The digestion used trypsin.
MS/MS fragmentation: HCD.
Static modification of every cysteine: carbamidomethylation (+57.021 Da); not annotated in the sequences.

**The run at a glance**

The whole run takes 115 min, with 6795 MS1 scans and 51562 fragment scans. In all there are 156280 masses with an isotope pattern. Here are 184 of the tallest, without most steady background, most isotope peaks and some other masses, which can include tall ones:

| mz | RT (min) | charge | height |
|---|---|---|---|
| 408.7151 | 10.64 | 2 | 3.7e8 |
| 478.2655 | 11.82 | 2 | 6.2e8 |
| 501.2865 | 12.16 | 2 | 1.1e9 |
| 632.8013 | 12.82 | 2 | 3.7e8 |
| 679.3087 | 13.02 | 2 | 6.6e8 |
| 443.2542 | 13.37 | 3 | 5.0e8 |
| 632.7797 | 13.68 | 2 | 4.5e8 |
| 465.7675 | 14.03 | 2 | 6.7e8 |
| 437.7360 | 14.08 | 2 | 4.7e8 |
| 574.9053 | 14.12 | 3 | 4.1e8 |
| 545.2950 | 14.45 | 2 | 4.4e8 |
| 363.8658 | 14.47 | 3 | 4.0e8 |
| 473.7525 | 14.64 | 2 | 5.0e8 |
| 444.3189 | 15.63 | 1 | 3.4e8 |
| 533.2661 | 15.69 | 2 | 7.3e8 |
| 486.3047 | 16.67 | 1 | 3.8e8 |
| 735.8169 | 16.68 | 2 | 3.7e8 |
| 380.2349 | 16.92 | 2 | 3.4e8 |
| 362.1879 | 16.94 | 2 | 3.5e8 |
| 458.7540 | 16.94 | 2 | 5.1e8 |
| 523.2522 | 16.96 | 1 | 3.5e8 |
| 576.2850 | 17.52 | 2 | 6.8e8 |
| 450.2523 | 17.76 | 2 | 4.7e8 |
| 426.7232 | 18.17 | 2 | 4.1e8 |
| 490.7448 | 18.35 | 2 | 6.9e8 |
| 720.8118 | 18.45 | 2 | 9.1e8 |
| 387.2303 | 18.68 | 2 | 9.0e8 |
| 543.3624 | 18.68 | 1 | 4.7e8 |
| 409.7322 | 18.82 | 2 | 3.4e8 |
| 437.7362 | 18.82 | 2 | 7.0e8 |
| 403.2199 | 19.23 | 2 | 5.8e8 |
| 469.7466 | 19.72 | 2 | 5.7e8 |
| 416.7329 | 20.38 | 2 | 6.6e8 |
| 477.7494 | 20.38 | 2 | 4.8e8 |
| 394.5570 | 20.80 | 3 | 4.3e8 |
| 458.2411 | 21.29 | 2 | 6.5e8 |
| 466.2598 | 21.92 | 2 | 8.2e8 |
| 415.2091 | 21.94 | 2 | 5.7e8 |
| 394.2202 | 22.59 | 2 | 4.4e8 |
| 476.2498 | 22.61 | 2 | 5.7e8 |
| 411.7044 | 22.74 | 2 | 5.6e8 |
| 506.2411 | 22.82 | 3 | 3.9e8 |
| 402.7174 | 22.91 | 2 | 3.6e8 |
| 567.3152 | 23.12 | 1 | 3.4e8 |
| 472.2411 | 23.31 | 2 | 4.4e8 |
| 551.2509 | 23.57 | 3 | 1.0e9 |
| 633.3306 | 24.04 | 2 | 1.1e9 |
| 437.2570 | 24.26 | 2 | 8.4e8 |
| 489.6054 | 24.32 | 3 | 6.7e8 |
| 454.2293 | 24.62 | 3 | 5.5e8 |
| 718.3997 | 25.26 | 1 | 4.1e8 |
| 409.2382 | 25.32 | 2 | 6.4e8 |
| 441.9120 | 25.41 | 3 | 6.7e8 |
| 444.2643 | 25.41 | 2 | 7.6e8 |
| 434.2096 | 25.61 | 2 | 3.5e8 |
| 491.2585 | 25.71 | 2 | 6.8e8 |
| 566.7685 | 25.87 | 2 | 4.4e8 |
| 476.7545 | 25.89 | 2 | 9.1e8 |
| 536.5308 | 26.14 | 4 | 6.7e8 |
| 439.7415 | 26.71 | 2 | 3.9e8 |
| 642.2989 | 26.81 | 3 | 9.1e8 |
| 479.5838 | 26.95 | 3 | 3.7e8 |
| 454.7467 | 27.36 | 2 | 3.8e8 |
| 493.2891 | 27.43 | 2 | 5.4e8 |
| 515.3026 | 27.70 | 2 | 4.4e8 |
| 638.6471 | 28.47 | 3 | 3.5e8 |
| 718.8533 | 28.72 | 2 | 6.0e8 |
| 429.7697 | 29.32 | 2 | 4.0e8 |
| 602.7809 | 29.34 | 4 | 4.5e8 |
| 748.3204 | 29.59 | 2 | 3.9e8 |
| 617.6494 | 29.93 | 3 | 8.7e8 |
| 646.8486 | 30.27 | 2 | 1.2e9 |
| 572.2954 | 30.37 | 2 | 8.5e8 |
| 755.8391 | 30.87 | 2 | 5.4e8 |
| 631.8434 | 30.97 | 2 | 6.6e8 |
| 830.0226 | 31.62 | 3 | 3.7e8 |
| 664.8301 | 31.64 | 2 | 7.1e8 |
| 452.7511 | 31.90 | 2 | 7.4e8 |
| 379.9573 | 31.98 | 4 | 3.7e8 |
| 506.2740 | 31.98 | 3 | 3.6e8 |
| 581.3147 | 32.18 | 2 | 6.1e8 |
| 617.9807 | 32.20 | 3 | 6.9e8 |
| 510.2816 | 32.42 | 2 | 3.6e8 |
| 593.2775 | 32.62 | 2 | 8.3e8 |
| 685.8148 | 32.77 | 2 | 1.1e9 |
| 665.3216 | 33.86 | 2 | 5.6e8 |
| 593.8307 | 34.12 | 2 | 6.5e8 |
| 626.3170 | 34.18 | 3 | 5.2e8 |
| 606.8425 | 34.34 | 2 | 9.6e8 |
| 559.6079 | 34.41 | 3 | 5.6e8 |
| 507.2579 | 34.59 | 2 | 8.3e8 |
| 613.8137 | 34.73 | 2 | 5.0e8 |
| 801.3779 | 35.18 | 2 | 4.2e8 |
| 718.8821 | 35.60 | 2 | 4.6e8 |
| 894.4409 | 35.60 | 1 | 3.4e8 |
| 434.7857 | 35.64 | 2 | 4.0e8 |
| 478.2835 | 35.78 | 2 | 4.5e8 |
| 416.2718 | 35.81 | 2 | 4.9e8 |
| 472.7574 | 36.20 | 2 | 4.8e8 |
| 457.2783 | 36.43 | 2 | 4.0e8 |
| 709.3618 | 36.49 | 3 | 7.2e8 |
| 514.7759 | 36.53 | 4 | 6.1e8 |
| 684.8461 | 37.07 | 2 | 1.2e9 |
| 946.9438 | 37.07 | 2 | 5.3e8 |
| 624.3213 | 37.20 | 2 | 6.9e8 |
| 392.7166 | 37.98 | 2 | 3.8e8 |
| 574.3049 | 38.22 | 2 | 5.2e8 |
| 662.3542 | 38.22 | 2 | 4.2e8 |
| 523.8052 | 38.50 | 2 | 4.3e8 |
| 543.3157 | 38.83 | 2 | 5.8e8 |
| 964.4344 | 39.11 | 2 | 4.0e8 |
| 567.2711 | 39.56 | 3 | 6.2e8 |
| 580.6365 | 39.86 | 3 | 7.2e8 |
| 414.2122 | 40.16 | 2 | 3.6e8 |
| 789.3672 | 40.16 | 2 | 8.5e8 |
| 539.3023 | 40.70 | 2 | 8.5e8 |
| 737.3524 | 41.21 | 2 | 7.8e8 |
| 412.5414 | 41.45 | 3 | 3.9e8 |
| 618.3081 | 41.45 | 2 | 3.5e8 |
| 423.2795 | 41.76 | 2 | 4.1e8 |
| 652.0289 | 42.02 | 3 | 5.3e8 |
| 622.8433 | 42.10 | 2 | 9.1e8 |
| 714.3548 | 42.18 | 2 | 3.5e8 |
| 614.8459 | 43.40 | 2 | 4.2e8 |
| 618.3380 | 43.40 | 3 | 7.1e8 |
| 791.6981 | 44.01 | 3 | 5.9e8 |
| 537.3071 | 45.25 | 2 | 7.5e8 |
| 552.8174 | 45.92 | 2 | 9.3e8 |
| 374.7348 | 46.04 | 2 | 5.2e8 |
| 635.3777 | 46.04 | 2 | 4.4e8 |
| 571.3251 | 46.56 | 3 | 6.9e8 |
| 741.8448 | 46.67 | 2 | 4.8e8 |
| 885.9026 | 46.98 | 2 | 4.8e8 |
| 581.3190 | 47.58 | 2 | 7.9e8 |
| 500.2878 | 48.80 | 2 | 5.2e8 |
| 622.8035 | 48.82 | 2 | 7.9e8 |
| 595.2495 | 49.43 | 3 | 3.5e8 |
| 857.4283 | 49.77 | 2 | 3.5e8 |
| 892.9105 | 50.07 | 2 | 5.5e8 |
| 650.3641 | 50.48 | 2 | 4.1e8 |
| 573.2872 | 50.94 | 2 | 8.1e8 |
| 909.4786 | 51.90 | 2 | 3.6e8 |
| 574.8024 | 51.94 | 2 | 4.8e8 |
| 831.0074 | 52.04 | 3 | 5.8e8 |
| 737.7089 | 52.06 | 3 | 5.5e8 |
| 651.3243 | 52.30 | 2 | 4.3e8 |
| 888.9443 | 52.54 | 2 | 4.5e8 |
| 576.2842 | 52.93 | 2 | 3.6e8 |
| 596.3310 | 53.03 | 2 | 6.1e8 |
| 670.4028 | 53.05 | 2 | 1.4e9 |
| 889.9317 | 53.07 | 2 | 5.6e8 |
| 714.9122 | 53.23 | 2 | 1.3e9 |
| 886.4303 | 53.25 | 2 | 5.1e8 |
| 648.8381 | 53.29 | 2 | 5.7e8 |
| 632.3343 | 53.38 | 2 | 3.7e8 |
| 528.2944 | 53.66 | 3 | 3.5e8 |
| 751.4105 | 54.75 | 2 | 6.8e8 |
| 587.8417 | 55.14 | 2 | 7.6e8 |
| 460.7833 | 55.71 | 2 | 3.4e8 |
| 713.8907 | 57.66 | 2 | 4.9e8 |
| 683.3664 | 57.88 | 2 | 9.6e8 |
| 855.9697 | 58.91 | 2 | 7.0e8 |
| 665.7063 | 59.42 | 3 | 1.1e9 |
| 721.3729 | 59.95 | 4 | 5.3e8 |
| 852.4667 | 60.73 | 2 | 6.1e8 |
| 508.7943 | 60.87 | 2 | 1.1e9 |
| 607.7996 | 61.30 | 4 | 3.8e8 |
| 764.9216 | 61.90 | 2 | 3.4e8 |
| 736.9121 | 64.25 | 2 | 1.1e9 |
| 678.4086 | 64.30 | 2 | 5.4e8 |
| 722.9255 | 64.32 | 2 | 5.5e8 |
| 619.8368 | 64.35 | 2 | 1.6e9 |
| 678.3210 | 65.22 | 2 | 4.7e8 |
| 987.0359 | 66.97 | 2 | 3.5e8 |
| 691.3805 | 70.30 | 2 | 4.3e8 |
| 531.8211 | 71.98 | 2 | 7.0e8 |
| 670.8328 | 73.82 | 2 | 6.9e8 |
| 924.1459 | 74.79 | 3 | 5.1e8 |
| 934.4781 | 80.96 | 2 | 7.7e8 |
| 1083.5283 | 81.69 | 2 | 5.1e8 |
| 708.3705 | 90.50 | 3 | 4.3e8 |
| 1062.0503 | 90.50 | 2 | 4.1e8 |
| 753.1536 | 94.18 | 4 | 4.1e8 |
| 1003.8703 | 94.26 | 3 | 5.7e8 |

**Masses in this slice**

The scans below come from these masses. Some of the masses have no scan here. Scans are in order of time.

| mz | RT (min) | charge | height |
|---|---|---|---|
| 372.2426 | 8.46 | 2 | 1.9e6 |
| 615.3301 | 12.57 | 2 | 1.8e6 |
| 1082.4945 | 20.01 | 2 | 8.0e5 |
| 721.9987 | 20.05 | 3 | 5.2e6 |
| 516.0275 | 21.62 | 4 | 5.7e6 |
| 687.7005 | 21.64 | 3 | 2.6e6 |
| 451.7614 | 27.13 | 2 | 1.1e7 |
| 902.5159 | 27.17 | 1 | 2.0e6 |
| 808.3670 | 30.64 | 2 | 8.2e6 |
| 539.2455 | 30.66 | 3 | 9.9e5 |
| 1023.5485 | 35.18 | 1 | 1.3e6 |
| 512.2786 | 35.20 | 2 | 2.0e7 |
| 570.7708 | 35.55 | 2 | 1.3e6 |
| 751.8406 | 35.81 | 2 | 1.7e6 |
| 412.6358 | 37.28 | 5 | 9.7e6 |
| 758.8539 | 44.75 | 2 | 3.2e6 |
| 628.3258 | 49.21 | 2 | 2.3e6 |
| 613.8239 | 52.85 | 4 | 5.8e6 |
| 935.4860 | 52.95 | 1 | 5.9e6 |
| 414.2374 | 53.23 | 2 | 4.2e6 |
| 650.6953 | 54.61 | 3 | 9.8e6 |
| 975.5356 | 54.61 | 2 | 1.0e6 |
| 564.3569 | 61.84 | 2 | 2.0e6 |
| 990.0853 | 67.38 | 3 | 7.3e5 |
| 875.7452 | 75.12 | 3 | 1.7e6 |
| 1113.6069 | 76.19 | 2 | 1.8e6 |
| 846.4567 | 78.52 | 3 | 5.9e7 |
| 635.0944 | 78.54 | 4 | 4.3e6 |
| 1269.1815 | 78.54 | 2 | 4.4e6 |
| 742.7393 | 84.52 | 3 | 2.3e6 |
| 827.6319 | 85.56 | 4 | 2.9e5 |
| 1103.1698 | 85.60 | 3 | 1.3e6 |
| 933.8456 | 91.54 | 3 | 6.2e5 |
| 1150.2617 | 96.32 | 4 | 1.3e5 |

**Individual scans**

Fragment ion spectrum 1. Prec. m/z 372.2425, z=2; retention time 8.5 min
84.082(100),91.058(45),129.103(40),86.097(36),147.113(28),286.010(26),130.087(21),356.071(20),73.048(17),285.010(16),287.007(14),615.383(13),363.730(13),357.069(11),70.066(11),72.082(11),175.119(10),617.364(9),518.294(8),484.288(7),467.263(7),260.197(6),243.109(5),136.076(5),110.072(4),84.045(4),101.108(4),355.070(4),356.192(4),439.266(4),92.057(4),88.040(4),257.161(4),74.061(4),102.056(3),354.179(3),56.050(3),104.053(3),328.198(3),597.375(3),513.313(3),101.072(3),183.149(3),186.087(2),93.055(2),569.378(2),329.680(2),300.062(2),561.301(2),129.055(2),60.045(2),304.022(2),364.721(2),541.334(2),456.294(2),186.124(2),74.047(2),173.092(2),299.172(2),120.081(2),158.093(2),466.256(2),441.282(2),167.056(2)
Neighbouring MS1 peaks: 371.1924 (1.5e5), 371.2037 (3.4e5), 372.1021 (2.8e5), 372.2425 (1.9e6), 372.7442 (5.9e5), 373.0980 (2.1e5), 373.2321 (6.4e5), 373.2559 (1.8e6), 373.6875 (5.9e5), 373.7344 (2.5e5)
Call: KGQGLIK (prob. 95%)
Annotation: 84.082 [immonium K-NH3], 129.103 [y1-H2O], 86.097 [immonium L/I], 147.113 [y1], 130.087 [y1-NH3], 615.383 [y6], 363.730 [precursor-NH3 2+], 484.288 [b5], 467.263 [b5-NH3], 260.197 [y2], 243.109 [int GQG], 84.045 [immonium Q-NH3], 101.108 [a1], 356.192 [int GQGL], 354.179 [b4-NH3], 597.375 [b6], 101.072 [immonium Q], 569.378 [a6], 541.334 [y5-NH3], 456.294 [a5], 186.124 [b2], 299.172 [int QGL]

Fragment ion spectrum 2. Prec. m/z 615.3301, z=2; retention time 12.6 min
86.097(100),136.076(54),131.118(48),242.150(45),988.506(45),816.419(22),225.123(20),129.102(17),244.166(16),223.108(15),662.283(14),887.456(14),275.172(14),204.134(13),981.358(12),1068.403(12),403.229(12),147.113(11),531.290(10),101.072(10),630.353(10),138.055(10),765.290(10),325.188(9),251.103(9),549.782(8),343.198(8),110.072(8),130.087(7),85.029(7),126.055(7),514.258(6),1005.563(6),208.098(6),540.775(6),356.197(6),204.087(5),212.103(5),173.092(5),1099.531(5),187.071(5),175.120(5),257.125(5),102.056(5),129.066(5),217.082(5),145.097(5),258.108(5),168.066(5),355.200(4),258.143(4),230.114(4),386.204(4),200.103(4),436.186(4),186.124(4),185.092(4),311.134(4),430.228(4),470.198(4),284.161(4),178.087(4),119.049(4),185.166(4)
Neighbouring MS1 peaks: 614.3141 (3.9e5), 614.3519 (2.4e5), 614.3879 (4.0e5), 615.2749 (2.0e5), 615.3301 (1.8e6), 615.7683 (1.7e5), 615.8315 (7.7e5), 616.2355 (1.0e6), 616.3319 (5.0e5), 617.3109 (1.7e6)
Call: LQTAGEVQQAGK (prob. 99%)
Annotation: 86.097 [immonium L/I], 242.150 [b2], 988.506 [y10], 816.419 [y8], 225.123 [b2-NH3], 129.102 [y1-H2O], 887.456 [y9], 275.172 [y3], 204.134 [y2], 403.229 [y4], 147.113 [y1], 531.290 [y5], 101.072 [immonium Q], 630.353 [y6], 325.188 [b3-H2O], 549.782 [y11-H2O 2+], 343.198 [b3], 130.087 [y1-NH3], 514.258 [y5-NH3], 212.103 [int QT-H2O], 173.092 [int TA], 1099.531 [y11-NH3], 187.071 [int GE], 257.125 [int QQ], 102.056 [immonium E], 129.066 [int AG], 145.097 [int TA-CO], 258.108 [int AGE], 258.143 [y3-NH3], 230.114 [int QT], 386.204 [y4-NH3], 200.103 [int QA], 186.124 [y2-H2O]

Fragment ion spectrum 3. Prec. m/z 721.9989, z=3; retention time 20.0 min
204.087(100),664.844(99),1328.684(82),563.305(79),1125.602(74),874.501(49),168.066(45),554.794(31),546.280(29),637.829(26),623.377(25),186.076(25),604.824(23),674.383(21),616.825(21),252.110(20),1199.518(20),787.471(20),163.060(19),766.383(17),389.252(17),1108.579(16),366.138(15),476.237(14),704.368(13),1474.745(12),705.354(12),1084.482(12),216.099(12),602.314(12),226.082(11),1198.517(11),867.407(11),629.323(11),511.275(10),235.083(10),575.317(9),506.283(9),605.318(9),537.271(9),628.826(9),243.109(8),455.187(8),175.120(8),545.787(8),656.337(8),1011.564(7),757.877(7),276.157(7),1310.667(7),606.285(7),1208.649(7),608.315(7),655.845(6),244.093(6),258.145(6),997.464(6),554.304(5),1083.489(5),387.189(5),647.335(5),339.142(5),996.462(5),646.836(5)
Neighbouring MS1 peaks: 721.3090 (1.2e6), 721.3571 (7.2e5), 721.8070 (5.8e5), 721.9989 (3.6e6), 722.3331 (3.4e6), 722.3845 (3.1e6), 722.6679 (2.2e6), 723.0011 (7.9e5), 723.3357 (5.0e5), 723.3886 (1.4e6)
Call: N[Glycan:HexNAc2Hex3Fuc1]HSIVADITR (prob. 90%)
Annotation: 204.087 [HexNAc oxonium], 664.844 [Y1 2+], 1328.684 [Y1], 563.305 [Y0 2+], 1125.602 [Y0], 874.501 [y8], 168.066 [HexNAc-2H2O oxonium], 186.076 [HexNAc-H2O oxonium], 674.383 [y6], 252.110 [b2], 787.471 [y7], 766.383 [Y2 2+], 389.252 [y3], 366.138 [HexHexNAc oxonium], 1474.745 [Y1+Fuc], 235.083 [b2-NH3], 575.317 [y5], 506.283 [y9 2+], 175.120 [y1], 1011.564 [y9], 339.142 [b3]

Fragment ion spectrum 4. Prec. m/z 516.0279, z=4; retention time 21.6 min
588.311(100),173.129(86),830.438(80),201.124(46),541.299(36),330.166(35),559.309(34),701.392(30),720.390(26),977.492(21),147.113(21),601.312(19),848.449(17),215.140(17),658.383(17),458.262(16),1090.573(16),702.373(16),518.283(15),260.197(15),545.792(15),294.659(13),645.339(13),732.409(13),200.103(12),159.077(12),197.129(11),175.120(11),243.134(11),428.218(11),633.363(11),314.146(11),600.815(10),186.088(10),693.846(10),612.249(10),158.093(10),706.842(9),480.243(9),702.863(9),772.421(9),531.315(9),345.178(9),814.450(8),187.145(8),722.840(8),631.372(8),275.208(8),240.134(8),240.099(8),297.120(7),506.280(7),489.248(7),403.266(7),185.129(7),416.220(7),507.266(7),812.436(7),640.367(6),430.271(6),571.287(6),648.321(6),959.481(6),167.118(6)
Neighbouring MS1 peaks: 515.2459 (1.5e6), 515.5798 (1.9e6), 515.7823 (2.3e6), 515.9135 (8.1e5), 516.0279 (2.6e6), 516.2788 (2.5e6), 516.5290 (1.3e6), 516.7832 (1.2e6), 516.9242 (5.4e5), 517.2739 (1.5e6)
Call: KSEITVNAQLEQSTEQKK (prob. 99%)
Annotation: 173.129 [int TV-CO], 830.438 [y7-H2O], 201.124 [int TV], 541.299 [b5-H2O], 330.166 [int SEI], 559.309 [b5], 720.390 [y6], 977.492 [y8], 147.113 [y1], 601.312 [y10-NH3 2+], 848.449 [y7], 215.140 [int IT], 658.383 [b6], 458.262 [b4], 1090.573 [y9], 545.792 [y9 2+], 645.339 [y11 2+], 200.103 [int AQ], 197.129 [int IT-H2O], 243.134 [int EI], 633.363 [y5], 314.146 [int NAQ], 600.815 [y10-H2O 2+], 186.088 [int NA], 693.846 [y12-NH3 2+], 158.093 [int NA-CO], 480.243 [y8-H2O 2+], 772.421 [b7], 531.315 [a5], 345.178 [b3], 187.145 [int IT-CO], 275.208 [y2], 489.248 [y8 2+], 403.266 [y3], 640.367 [b6-H2O], 959.481 [y8-H2O]

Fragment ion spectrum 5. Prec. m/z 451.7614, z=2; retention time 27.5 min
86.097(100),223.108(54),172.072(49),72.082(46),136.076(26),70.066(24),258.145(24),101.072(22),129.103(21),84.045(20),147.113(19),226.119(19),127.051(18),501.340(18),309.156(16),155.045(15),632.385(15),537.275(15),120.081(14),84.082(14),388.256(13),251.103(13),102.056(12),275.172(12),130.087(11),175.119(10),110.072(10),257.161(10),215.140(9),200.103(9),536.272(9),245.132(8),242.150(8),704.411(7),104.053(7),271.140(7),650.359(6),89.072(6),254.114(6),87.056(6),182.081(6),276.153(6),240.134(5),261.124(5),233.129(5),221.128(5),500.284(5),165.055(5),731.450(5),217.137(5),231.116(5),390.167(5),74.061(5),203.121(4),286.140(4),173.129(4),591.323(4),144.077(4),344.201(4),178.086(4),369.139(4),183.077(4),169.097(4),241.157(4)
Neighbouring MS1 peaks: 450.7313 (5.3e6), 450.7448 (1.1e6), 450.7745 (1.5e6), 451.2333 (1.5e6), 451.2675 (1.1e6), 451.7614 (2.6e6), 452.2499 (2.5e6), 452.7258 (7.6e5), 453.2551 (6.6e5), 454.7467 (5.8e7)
Call: GNVMLLQK (prob. 99%)
Annotation: 86.097 [immonium L/I], 172.072 [b2], 72.082 [immonium V], 258.145 [y2-NH3], 101.072 [immonium Q], 129.103 [y1-H2O], 84.045 [immonium Q-NH3], 147.113 [y1], 501.340 [y4], 155.045 [b2-NH3], 632.385 [y5], 84.082 [immonium K-NH3], 388.256 [y3], 275.172 [y2], 130.087 [y1-NH3], 257.161 [y2-H2O], 245.132 [int ML], 242.150 [int LQ], 104.053 [immonium M], 271.140 [b3], 254.114 [b3-NH3], 87.056 [immonium N], 731.450 [y6], 217.137 [int ML-CO], 231.116 [int VM], 203.121 [int VM-CO], 144.077 [a2], 344.201 [int VML]

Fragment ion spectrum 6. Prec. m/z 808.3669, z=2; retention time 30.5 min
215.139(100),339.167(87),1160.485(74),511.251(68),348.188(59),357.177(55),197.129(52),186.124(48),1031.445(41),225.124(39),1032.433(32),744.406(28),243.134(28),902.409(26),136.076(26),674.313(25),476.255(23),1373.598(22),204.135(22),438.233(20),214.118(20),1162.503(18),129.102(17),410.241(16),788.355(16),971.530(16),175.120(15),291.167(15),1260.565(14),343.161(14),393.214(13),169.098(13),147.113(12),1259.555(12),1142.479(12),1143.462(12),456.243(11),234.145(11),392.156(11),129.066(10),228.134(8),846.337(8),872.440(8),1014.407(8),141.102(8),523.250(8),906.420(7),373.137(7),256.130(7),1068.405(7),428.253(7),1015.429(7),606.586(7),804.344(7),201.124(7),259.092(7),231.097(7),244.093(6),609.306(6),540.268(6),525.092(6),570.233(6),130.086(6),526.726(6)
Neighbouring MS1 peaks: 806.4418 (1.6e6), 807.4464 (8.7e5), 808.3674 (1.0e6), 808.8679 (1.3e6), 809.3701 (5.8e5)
Call: EINVEENNYYGSGK (prob. 99%)
Annotation: 215.139 [a2], 339.167 [b3-H2O], 1160.485 [y10], 511.251 [y5], 348.188 [y4], 357.177 [b3], 186.124 [y2-H2O], 1031.445 [y9], 225.124 [b2-H2O], 243.134 [b2], 902.409 [y8], 136.076 [immonium Y], 674.313 [y6], 1373.598 [y12], 204.135 [y2], 438.233 [b4-H2O], 214.118 [int NV], 129.102 [y1-H2O], 788.355 [y7], 291.167 [y3], 1260.565 [y11 isotope], 343.161 [int NVE], 147.113 [y1], 1259.555 [y11], 1142.479 [y10-H2O], 1143.462 [y10-NH3], 456.243 [b4], 392.156 [int NNY], 228.134 [int IN], 373.137 [int EEN], 428.253 [a4], 259.092 [int EE], 231.097 [int EE-CO], 244.093 [int EN], 130.086 [y1-NH3]

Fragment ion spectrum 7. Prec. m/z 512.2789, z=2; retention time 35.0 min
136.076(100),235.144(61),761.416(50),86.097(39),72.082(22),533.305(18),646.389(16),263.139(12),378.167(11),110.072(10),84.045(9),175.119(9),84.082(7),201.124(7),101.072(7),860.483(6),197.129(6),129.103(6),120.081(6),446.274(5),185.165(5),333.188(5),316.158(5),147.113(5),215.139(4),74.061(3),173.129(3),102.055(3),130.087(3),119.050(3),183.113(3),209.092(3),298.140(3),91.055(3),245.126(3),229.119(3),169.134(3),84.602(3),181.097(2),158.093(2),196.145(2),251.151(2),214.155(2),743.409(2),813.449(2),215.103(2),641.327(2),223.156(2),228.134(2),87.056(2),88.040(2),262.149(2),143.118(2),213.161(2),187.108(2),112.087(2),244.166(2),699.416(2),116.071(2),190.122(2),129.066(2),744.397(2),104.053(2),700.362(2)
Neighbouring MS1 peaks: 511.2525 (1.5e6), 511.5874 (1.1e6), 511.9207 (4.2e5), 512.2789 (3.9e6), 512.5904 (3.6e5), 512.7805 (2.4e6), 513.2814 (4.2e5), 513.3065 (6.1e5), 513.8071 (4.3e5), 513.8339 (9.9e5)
Call: YVDLSIASR (prob. 99%)
Annotation: 136.076 [immonium Y], 235.144 [a2], 761.416 [y7], 86.097 [immonium L/I], 72.082 [immonium V], 533.305 [y5], 646.389 [y6], 263.139 [b2], 378.167 [b3], 175.119 [y1], 201.124 [int LS], 860.483 [y8], 446.274 [y4], 333.188 [y3], 173.129 [int LS-CO], 183.113 [int LS-H2O], 245.126 [b2-H2O], 229.119 [int DL], 158.093 [y1-NH3], 743.409 [y7-H2O], 215.103 [int VD], 88.040 [immonium D], 262.149 [y2], 187.108 [int VD-CO], 112.087 [immonium R-NH3], 744.397 [b7-H2O]

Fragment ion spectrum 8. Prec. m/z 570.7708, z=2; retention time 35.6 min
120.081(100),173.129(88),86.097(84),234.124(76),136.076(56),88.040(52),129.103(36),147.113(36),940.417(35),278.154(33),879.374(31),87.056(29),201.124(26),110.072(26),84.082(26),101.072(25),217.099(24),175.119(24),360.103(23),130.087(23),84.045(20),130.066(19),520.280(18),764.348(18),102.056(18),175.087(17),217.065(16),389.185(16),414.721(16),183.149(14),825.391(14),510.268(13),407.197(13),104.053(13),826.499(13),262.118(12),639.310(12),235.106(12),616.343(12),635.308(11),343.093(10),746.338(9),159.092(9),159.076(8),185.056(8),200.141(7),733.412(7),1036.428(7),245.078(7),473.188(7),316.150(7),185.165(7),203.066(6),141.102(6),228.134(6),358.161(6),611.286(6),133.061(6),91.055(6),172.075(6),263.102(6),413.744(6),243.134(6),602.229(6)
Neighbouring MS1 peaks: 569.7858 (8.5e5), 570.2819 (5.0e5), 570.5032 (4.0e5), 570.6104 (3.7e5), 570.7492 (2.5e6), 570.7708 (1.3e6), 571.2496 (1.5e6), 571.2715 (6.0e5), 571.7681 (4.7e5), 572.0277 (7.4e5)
Call: TVDWEATYR (prob. 99%)
Annotation: 173.129 [a2], 136.076 [immonium Y], 88.040 [immonium D], 940.417 [y7], 201.124 [b2], 175.119 [y1], 84.045 [immonium E-H2O], 102.056 [immonium E], 825.391 [y6], 510.268 [y4], 639.310 [y5], 159.092 [immonium W], 316.150 [b3]
Probably mixed in: NFDEDIEMK [z=2] - 147.113 [y1], 262.118 [b2], 278.154 [y2], 407.197 [y3], 520.280 [y4], 635.308 [y5], 764.348 [y6], 879.374 [y7]

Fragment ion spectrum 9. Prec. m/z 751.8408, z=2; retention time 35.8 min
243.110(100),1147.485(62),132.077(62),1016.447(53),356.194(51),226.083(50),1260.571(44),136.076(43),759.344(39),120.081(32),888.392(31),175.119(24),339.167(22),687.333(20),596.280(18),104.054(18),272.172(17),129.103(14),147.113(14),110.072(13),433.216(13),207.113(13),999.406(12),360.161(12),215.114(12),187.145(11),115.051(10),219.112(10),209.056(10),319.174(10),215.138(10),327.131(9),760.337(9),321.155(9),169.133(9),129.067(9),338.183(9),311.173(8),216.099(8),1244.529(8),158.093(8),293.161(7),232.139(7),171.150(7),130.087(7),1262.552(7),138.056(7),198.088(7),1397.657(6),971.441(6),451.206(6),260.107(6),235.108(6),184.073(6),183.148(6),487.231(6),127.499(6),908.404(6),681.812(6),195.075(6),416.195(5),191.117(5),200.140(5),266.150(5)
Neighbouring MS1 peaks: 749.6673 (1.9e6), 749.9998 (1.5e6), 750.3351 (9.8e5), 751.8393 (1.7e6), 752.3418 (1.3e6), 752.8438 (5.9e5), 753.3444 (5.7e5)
Call: NQLMQEYYNSGR (prob. 99%)
Annotation: 243.110 [b2], 1147.485 [y9], 1016.447 [y8], 356.194 [b3], 226.083 [b2-NH3], 1260.571 [y10], 136.076 [immonium Y], 759.344 [y6], 888.392 [y7], 175.119 [y1], 339.167 [b3-NH3], 596.280 [y5], 104.054 [immonium M], 433.216 [y4], 215.114 [a2], 319.174 [y3], 338.183 [b3-H2O], 158.093 [y1-NH3], 232.139 [y2], 260.107 [int MQ], 487.231 [b4]

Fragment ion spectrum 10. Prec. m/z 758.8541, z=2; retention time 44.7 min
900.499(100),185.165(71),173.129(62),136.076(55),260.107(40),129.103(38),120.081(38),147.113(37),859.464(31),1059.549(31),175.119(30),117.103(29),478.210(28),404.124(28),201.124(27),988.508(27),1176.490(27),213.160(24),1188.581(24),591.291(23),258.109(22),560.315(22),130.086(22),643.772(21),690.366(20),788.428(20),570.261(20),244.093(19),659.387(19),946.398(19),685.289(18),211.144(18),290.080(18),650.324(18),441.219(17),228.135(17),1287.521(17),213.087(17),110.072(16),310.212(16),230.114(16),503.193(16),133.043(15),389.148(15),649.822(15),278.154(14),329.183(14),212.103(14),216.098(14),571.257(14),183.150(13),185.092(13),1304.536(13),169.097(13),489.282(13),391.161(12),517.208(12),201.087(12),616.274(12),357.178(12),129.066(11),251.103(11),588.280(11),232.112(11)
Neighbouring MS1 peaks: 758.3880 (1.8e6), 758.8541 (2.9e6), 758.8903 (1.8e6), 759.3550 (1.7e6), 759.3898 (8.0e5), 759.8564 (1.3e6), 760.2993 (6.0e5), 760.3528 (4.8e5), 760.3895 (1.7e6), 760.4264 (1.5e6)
Call: LVQTENFDEYMK (prob. 99%)
Annotation: 185.165 [a2], 136.076 [immonium Y], 129.103 [y1-H2O], 120.081 [immonium F], 147.113 [y1], 1176.490 [y9], 213.160 [b2], 130.086 [y1-NH3], 643.772 [y10-H2O 2+], 570.261 [y4], 946.398 [y7], 685.289 [y5], 441.219 [y3], 1287.521 [y10-NH3], 278.154 [y2], 329.183 [int VQT], 1304.536 [y10], 391.161 [int ENF]

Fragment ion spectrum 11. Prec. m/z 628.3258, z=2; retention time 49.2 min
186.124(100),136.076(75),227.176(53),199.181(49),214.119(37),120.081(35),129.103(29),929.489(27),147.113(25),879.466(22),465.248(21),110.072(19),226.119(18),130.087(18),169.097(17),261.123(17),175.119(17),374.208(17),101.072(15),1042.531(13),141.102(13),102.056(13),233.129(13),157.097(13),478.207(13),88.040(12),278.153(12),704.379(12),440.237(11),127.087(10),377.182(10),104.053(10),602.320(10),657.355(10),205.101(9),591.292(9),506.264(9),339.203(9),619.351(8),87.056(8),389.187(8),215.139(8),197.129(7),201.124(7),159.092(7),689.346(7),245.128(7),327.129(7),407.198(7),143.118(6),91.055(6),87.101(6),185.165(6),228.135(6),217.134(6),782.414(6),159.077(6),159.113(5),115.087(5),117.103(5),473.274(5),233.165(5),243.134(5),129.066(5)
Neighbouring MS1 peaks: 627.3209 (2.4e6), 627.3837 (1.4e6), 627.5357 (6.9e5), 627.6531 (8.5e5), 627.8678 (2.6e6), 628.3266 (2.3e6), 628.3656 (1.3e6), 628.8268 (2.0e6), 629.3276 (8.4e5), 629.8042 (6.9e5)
Call: NVYPYLVEMK (prob. 99%)
Annotation: 186.124 [a2], 136.076 [immonium Y], 214.119 [b2], 129.103 [y1-H2O], 147.113 [y1], 879.466 [y7], 130.087 [y1-NH3], 261.123 [int YP], 374.208 [int PYL], 1042.531 [y8], 102.056 [immonium E], 233.129 [int YP-CO], 278.153 [y2], 440.237 [y7 2+], 377.182 [b3], 104.053 [immonium M], 602.320 [y5-NH3], 506.264 [y4], 619.351 [y5], 87.056 [a1], 389.187 [y3-H2O], 407.198 [y3], 782.414 [y6], 473.274 [int PYLV]

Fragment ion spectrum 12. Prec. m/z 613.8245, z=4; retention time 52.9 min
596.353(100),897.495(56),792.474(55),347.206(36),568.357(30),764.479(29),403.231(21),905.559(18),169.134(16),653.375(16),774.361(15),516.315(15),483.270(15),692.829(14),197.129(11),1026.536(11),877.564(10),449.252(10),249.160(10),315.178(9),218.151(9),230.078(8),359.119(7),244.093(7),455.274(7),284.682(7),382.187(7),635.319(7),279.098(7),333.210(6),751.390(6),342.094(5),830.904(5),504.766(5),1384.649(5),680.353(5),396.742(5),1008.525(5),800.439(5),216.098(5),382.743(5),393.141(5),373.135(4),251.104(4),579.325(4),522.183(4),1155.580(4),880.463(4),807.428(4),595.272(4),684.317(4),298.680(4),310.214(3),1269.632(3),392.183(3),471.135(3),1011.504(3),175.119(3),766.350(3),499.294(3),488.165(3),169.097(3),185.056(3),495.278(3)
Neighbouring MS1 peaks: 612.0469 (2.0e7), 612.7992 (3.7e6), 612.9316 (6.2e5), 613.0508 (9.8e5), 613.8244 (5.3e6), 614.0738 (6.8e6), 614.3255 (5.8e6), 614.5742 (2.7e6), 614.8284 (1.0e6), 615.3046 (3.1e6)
Call: TGRPALPVLYDNEEPFHIGQAK (prob. 99%)
Annotation: 596.353 [b6], 897.495 [y8], 792.474 [b8], 347.206 [b7 2+], 568.357 [a6], 764.479 [a8], 403.231 [y4], 905.559 [b9], 169.134 [int PV-CO], 653.375 [y6], 774.361 [y13 2+], 516.315 [y5], 483.270 [b5], 692.829 [y12 2+], 197.129 [int PV], 1026.536 [y9], 877.564 [a9], 449.252 [y8 2+], 315.178 [b3], 218.151 [y2], 230.078 [int DN], 359.119 [int DNE], 244.093 [int NE], 455.274 [a5], 382.187 [int PFH], 635.319 [y11 2+], 279.098 [int YD], 830.904 [y14 2+], 504.766 [y9-H2O 2+], 1384.649 [y12], 680.353 [int PFHIGQ], 396.742 [b8 2+], 1008.525 [y9-H2O], 800.439 [y7], 216.098 [int NE-CO], 393.141 [int YDN], 373.135 [int NEE], 251.104 [int YD-CO], 579.325 [b6-NH3], 522.183 [int YDNE], 1155.580 [y10], 880.463 [y8-NH3], 684.317 [y12-NH3 2+], 298.680 [b6 2+], 310.214 [int LPV], 1269.632 [y11], 392.183 [int LYD], 488.165 [int DNEE], 169.097 [int PA]

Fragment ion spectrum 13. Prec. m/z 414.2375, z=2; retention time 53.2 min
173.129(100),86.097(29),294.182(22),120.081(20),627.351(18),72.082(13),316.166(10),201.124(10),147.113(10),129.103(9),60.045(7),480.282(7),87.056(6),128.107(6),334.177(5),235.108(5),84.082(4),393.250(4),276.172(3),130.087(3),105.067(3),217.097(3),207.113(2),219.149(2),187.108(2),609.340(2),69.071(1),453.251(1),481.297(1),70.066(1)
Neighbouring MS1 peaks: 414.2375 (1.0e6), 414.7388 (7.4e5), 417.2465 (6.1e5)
Call: SIFSVFK (prob. 99%)
Annotation: 173.129 [a2], 86.097 [immonium L/I], 294.182 [y2], 120.081 [immonium F], 627.351 [y5], 72.082 [immonium V], 316.166 [int FSV-H2O], 201.124 [b2], 147.113 [y1], 129.103 [y1-H2O], 60.045 [a1], 480.282 [y4], 334.177 [int FSV], 235.108 [int FS], 84.082 [immonium K-NH3], 393.250 [y3], 276.172 [y2-H2O], 130.087 [y1-NH3], 217.097 [int FS-H2O], 207.113 [int FS-CO], 187.108 [int SV], 609.340 [y5-H2O]

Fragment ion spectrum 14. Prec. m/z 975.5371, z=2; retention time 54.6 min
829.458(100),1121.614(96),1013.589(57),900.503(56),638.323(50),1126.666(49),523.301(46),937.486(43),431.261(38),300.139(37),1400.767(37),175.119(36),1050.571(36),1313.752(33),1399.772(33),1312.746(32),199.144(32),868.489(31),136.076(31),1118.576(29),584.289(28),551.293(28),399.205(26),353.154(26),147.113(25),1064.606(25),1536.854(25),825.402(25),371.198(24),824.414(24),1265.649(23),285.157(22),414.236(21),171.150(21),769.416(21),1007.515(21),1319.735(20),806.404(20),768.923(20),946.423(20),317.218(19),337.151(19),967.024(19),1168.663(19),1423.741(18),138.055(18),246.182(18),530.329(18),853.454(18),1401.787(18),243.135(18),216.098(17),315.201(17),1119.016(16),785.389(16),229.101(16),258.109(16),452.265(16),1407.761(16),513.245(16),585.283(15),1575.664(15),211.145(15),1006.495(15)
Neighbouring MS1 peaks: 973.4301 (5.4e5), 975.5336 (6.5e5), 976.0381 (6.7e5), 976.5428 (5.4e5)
Call: VVSQHSWLLAPMAVNAVK (prob. 99%)
Annotation: 829.458 [y8], 1121.614 [b10], 1013.589 [y10], 900.503 [y9], 638.323 [b6], 1126.666 [y11], 523.301 [a5], 937.486 [b8], 431.261 [y4], 300.139 [int APM], 1400.767 [y13 isotope], 1050.571 [b9], 1313.752 [y12 isotope], 1399.772 [y13], 1312.746 [y12], 199.144 [b2], 584.289 [int PMAVNA], 551.293 [b5], 399.205 [int PMAV], 353.154 [int SQH], 147.113 [y1], 1536.854 [y14], 824.414 [b7], 285.157 [int AVN], 414.236 [b4], 171.150 [a2], 806.404 [b7-H2O], 768.923 [y14 2+], 317.218 [y3], 967.024 [precursor-NH3 2+], 246.182 [y2], 530.329 [y5], 216.098 [int SQ], 229.101 [int PM]

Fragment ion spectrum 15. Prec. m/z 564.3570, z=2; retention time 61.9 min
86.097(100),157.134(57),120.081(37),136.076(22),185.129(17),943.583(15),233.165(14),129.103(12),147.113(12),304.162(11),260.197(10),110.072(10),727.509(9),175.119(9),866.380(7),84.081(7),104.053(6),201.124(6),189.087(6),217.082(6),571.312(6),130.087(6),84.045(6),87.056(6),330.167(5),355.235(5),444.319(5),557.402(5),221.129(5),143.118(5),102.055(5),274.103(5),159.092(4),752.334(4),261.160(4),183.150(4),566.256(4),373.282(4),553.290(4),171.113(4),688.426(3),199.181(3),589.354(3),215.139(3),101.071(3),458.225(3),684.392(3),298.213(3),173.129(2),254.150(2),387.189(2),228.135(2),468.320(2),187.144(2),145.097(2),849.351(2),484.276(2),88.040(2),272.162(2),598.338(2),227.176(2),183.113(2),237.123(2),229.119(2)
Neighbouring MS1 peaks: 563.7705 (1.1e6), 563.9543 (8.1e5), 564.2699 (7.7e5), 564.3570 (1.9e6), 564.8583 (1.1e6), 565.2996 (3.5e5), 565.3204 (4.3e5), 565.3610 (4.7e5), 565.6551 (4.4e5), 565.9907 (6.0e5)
Call: AISEGILAIIK (prob. 99%)
Annotation: 86.097 [immonium L/I], 157.134 [a2], 185.129 [b2], 943.583 [y9], 129.103 [y1-H2O], 147.113 [y1], 260.197 [y2], 727.509 [y7], 84.081 [immonium K-NH3], 201.124 [int IS], 189.087 [int SE-CO], 217.082 [int SE], 571.312 [b6], 130.087 [y1-NH3], 84.045 [immonium E-H2O], 330.167 [int ISE], 355.235 [int GILA], 444.319 [y4], 557.402 [y5], 143.118 [int GI-CO], 102.055 [immonium E], 274.103 [int SEG], 373.282 [y3], 171.113 [int GI], 199.181 [int IL-CO], 458.225 [b5], 684.392 [b7], 298.213 [int ILA], 173.129 [int IS-CO], 254.150 [b3-H2O], 387.189 [int ISEG], 272.162 [b3], 227.176 [int IL], 183.113 [int IS-H2O]

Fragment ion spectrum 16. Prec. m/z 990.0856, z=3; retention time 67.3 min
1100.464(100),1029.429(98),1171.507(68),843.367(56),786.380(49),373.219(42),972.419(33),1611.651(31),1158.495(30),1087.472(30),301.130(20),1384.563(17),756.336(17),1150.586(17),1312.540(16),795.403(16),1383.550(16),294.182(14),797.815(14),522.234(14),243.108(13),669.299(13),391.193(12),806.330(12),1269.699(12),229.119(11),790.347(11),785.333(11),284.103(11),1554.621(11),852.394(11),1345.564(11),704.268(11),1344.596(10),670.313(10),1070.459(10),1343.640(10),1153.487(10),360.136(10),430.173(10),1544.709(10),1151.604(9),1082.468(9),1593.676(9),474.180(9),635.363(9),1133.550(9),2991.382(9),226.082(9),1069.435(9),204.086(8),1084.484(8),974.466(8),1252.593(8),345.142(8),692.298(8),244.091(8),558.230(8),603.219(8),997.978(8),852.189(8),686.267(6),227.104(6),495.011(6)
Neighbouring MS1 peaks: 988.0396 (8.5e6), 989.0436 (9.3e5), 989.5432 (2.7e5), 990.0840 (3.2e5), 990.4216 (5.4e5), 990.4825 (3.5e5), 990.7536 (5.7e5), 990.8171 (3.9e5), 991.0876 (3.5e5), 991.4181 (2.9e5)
Call: [Acetyl]-MWNETVEHENAGNGWAAGESSFMTDR (prob. 99%)
Annotation: 1100.464 [y10], 1029.429 [y9], 1171.507 [y11], 843.367 [y7], 972.419 [y8], 1611.651 [b14], 301.130 [int WN], 1384.563 [b11 isotope], 756.336 [y6], 1312.540 [b10], 1383.550 [b11], 797.815 [b14-NH3 2+], 522.234 [y4], 243.108 [int NAG], 669.299 [y5], 391.193 [y3], 806.330 [b14 2+], 229.119 [int VE], 785.333 [b6-H2O], 1554.621 [b13], 704.268 [b5], 1153.487 [y11-H2O], 360.136 [b2], 430.173 [int WNE], 1082.468 [y10-H2O], 474.180 [b3], 226.082 [int NE-H2O], 1069.435 [b8], 345.142 [int NET], 692.298 [b11 2+], 244.091 [int NE], 603.219 [b4], 686.267 [b5-H2O]

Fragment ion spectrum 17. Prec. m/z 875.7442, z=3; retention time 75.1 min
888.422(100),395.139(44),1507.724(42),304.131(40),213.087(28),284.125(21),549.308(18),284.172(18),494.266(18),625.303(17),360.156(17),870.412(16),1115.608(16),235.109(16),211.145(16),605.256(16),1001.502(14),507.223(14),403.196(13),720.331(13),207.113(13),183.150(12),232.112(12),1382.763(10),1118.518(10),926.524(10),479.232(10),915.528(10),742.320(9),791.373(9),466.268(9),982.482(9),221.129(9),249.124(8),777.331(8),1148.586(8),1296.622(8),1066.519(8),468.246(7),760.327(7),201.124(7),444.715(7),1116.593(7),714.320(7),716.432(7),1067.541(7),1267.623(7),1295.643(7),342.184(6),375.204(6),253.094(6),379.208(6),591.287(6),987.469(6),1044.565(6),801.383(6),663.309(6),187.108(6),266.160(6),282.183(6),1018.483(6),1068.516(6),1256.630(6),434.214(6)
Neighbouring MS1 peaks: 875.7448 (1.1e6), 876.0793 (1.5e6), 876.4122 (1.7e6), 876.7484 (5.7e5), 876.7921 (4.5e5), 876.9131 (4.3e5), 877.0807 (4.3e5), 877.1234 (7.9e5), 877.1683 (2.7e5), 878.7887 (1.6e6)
Call: YACVPDAPLMPDFFIPAGTYDHK (prob. 99%)
Annotation: 888.422 [y8], 395.139 [b3], 1507.724 [y13], 213.087 [int PD], 284.125 [int PDA], 284.172 [y2], 494.266 [int PDAPL], 625.303 [int PDAPLM], 360.156 [int PDF], 870.412 [y8-H2O], 235.109 [b2], 211.145 [int PL], 605.256 [int PAGTYD], 1001.502 [y9], 507.223 [int PDFF], 720.331 [y6], 207.113 [a2], 183.150 [int PL-CO], 1118.518 [b10], 791.373 [y7], 777.331 [b7], 1148.586 [y10], 1066.519 [y19 2+], 444.715 [y8 2+], 1295.643 [y11], 342.184 [int PLM], 253.094 [int DH], 987.469 [b9], 663.309 [y5], 266.160 [y2-H2O], 282.183 [int APL]

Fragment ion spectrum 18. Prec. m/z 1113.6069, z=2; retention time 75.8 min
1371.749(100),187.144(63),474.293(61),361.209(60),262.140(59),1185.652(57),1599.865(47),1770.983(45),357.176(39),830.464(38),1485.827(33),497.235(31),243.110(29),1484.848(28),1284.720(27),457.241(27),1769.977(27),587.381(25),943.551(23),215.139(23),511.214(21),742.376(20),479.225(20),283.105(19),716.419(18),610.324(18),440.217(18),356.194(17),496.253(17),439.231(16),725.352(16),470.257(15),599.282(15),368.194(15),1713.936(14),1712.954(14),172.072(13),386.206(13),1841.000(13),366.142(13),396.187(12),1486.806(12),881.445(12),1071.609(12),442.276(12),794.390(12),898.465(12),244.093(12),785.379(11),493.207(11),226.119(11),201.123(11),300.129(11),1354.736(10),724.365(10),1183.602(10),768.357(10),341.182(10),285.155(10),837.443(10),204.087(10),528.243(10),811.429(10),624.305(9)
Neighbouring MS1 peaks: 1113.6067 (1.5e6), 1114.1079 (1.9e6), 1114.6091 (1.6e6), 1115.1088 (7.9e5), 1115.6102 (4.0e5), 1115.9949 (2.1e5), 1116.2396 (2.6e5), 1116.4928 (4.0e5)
Call: TIGNAGLDISVNQLNEIIVDK (prob. 99%)
Annotation: 1371.749 [y12], 187.144 [a2], 474.293 [y4], 361.209 [y3], 262.140 [y2], 1185.652 [y10], 1599.865 [y14], 1770.983 [y16 isotope], 357.176 [int LNE], 830.464 [y7], 497.235 [b6-NH3], 243.110 [int NQ], 1484.848 [y13], 1284.720 [y11], 457.241 [b5], 1769.977 [y16], 587.381 [y5], 943.551 [y8], 215.139 [b2], 742.376 [b8], 716.419 [y6], 610.324 [b7-NH3], 440.217 [b5-NH3], 356.194 [int NQL], 496.253 [b6-H2O], 439.231 [b5-H2O], 725.352 [b8-NH3], 368.194 [b4-H2O], 1712.954 [y15], 172.072 [int GN], 386.206 [b4], 1841.000 [y17], 1071.609 [y9], 244.093 [int NE], 201.123 [int IS], 300.129 [int GNAG], 1354.736 [y12-NH3], 724.365 [b8-H2O], 285.155 [int IGN], 837.443 [b9-H2O]

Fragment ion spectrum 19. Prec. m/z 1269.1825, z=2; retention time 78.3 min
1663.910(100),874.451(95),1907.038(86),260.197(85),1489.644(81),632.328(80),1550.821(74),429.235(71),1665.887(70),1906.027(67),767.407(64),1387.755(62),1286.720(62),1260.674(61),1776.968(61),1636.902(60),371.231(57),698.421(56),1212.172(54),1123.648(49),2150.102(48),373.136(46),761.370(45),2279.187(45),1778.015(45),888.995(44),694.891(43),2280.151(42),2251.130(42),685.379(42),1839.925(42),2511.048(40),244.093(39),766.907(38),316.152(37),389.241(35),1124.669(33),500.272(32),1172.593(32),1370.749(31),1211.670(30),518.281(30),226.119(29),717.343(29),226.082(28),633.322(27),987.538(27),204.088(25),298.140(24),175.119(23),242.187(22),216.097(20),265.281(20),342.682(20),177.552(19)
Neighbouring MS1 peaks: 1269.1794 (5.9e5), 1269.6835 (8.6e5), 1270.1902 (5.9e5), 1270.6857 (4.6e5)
Call: DTVLIRPQTVYTYILENEELK (prob. 99%)
Annotation: 1663.910 [b14], 874.451 [y7], 1907.038 [b16 isotope], 260.197 [y2], 632.328 [y5], 1550.821 [b13], 429.235 [b4], 1906.027 [b16], 767.407 [b13-NH3 2+], 1387.755 [b12], 1286.720 [b11], 1260.674 [precursor-NH3 2+], 1776.968 [b15], 371.231 [y3-H2O], 698.421 [b6], 1212.172 [y20 2+ isotope], 1123.648 [b10], 373.136 [int ENE], 761.370 [y6], 888.995 [b15 2+], 685.379 [b12-H2O 2+], 1839.925 [y15], 244.093 [int EN], 766.907 [b13-H2O 2+], 316.152 [b3], 389.241 [y3], 500.272 [y4-H2O], 1370.749 [b12-NH3], 1211.670 [y20 2+], 518.281 [y4], 226.119 [int PQ], 226.082 [int EN-H2O], 987.538 [y8], 298.140 [b3-H2O], 242.187 [y2-H2O], 216.097 [int EN-CO]

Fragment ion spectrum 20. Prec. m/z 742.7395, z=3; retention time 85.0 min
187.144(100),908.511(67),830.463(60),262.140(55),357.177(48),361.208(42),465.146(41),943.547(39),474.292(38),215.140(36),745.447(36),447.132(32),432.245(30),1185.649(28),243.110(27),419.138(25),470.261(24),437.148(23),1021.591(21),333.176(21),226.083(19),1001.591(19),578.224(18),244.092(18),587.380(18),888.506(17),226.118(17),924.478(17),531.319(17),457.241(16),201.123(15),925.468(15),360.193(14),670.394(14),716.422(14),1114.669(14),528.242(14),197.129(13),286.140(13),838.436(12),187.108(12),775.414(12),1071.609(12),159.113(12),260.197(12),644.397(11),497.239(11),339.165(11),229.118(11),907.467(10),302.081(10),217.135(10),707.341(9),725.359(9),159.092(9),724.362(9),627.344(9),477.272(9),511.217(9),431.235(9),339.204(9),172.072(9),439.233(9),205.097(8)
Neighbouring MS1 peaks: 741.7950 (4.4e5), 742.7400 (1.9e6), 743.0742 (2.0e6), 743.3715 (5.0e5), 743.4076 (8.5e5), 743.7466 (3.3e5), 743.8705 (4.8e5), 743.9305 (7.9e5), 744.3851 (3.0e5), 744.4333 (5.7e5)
Same neutral mass as scan 18, at another charge, but 9 min later. The peaks in common include that scan's y3, y4, y5, y6, y7, y8, y9 and y10.
Call: TIGNAGLDISVNQLNEIIVDK (prob. 99%)
Annotation: 187.144 [a2], 830.463 [y7], 262.140 [y2], 357.177 [int LNE], 361.208 [y3], 943.547 [y8], 474.292 [y4], 215.140 [b2], 1185.649 [y10], 243.110 [int NQ], 470.261 [int LNEI], 226.083 [int NE-H2O], 244.092 [int NE], 587.380 [y5], 924.478 [b10-H2O], 457.241 [b5], 201.123 [int IS], 925.468 [b10-NH3], 716.422 [y6], 197.129 [b2-H2O], 286.140 [int GLD], 838.436 [b9-NH3], 187.108 [int SV], 1071.609 [y9], 159.113 [int SV-CO], 497.239 [b6-NH3], 339.165 [int LNE-H2O], 229.118 [int LD], 724.362 [b8-H2O], 627.344 [b7], 172.072 [int GN], 439.233 [b5-H2O]

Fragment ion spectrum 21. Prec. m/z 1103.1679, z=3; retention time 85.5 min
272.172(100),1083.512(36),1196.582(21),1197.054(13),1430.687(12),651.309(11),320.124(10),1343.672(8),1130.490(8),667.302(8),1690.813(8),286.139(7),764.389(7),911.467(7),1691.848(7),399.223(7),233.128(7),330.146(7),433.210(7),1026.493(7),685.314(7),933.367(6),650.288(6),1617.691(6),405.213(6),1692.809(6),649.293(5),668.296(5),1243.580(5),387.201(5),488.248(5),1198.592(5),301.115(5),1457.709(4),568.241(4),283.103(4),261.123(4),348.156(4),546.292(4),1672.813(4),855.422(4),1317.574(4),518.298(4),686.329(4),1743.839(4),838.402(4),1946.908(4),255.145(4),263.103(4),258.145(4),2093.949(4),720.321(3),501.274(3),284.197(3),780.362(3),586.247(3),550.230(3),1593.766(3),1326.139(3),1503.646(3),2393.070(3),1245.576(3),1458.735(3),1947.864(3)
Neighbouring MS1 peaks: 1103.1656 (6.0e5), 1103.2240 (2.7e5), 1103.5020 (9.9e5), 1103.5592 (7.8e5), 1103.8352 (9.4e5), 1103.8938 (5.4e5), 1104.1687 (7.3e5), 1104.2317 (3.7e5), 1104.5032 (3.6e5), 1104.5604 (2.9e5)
Call: EGNPSTVGLSCNSAENPYSFIGDFLYTDPR (prob. 99%)
Annotation: 272.172 [y2], 1083.512 [y9], 1196.582 [y10], 1430.687 [y12], 651.309 [y5], 320.124 [int GDF], 1343.672 [y11], 667.302 [b7-H2O], 1690.813 [y14], 286.139 [int PST], 764.389 [y6], 911.467 [y7], 233.128 [int PY-CO], 330.146 [int PYS-H2O], 433.210 [int FIGD], 1026.493 [y8], 685.314 [b7], 1617.691 [b16], 405.213 [int SFIG], 668.296 [b7-NH3], 387.201 [y3], 488.248 [y4], 301.115 [b3], 568.241 [b6-H2O], 283.103 [b3-H2O], 261.123 [int PY], 348.156 [int PYS], 1672.813 [y14-H2O], 855.422 [b9], 838.402 [b9-NH3], 255.145 [y2-NH3], 263.103 [int DF], 258.145 [int TVG], 586.247 [b6], 1593.766 [y13], 1503.646 [b15]

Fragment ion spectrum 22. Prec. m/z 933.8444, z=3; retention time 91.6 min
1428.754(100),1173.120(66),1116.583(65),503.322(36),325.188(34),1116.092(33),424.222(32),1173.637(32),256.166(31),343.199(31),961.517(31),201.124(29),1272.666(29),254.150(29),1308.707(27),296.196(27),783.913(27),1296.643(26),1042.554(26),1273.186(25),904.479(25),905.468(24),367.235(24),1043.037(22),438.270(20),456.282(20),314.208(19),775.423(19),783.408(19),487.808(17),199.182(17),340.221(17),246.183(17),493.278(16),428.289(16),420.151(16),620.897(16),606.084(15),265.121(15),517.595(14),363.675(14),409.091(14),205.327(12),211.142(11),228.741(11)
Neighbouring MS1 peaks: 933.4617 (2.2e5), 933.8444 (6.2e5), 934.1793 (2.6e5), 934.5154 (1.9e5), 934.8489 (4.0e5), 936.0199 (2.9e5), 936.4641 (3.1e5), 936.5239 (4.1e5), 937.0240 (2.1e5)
Call: LAASLLFYLIEHPTPIDSLSDSGIVK (prob. 90%)
Annotation: 1428.754 [y14], 1116.583 [y11-NH3], 503.322 [y5], 325.188 [b4-H2O], 1116.092 [y20 2+], 424.222 [int LFY], 256.166 [b3], 343.199 [b4], 201.124 [int SL], 1272.666 [y23 2+], 296.196 [int SLL-H2O], 783.913 [y15 2+ isotope], 1042.554 [y19 2+], 904.479 [y17 2+], 438.270 [b5-H2O], 456.282 [b5], 314.208 [int SLL], 783.408 [y15 2+], 246.183 [y2], 493.278 [int LIEH], 428.289 [a5]

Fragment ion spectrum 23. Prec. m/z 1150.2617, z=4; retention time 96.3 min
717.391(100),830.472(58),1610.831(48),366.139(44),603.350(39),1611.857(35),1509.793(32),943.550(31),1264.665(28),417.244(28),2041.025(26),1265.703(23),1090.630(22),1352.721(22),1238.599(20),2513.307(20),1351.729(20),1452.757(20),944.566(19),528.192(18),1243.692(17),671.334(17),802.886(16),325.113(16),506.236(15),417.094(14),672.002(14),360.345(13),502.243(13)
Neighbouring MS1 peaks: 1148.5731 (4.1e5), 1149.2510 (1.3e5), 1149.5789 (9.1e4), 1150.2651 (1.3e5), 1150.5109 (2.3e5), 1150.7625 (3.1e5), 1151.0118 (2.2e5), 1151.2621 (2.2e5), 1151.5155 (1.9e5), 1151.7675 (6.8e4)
Call: none found

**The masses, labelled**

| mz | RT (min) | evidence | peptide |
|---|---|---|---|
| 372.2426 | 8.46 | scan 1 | KGQGLIK |
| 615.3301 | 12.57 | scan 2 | LQTAGEVQQAGK |
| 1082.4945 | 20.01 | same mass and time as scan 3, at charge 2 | N[Glycan:HexNAc2Hex3Fuc1]HSIVADITR |
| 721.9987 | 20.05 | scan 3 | N[Glycan:HexNAc2Hex3Fuc1]HSIVADITR |
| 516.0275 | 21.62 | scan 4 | KSEITVNAQLEQSTEQKK |
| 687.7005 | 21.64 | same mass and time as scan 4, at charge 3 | KSEITVNAQLEQSTEQKK |
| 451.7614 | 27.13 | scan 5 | GNVMLLQK |
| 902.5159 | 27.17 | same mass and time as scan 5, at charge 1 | GNVMLLQK |
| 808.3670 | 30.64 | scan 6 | EINVEENNYYGSGK |
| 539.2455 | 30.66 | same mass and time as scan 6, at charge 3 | EINVEENNYYGSGK |
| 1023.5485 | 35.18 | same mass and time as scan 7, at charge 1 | YVDLSIASR |
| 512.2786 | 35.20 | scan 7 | YVDLSIASR |
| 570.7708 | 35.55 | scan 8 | TVDWEATYR |
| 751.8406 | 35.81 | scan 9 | NQLMQEYYNSGR |
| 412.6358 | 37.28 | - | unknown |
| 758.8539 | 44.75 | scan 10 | LVQTENFDEYMK |
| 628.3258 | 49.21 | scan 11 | NVYPYLVEMK |
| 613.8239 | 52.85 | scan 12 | TGRPALPVLYDNEEPFHIGQAK |
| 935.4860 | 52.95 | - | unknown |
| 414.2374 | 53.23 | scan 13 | SIFSVFK |
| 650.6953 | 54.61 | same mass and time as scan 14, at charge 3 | VVSQHSWLLAPMAVNAVK |
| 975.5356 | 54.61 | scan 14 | VVSQHSWLLAPMAVNAVK |
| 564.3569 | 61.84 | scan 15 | AISEGILAIIK |
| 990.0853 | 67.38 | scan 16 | [Acetyl]-MWNETVEHENAGNGWAAGESSFMTDR |
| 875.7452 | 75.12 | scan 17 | YACVPDAPLMPDFFIPAGTYDHK |
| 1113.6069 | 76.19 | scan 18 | TIGNAGLDISVNQLNEIIVDK |
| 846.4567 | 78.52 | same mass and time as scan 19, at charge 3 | DTVLIRPQTVYTYILENEELK |
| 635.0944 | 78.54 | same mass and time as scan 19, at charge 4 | DTVLIRPQTVYTYILENEELK |
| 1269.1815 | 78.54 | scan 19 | DTVLIRPQTVYTYILENEELK |
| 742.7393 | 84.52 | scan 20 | TIGNAGLDISVNQLNEIIVDK |
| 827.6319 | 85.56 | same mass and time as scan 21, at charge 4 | EGNPSTVGLSCNSAENPYSFIGDFLYTDPR |
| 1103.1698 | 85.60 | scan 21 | EGNPSTVGLSCNSAENPYSFIGDFLYTDPR |
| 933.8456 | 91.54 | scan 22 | LAASLLFYLIEHPTPIDSLSDSGIVK |
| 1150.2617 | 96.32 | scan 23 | unknown |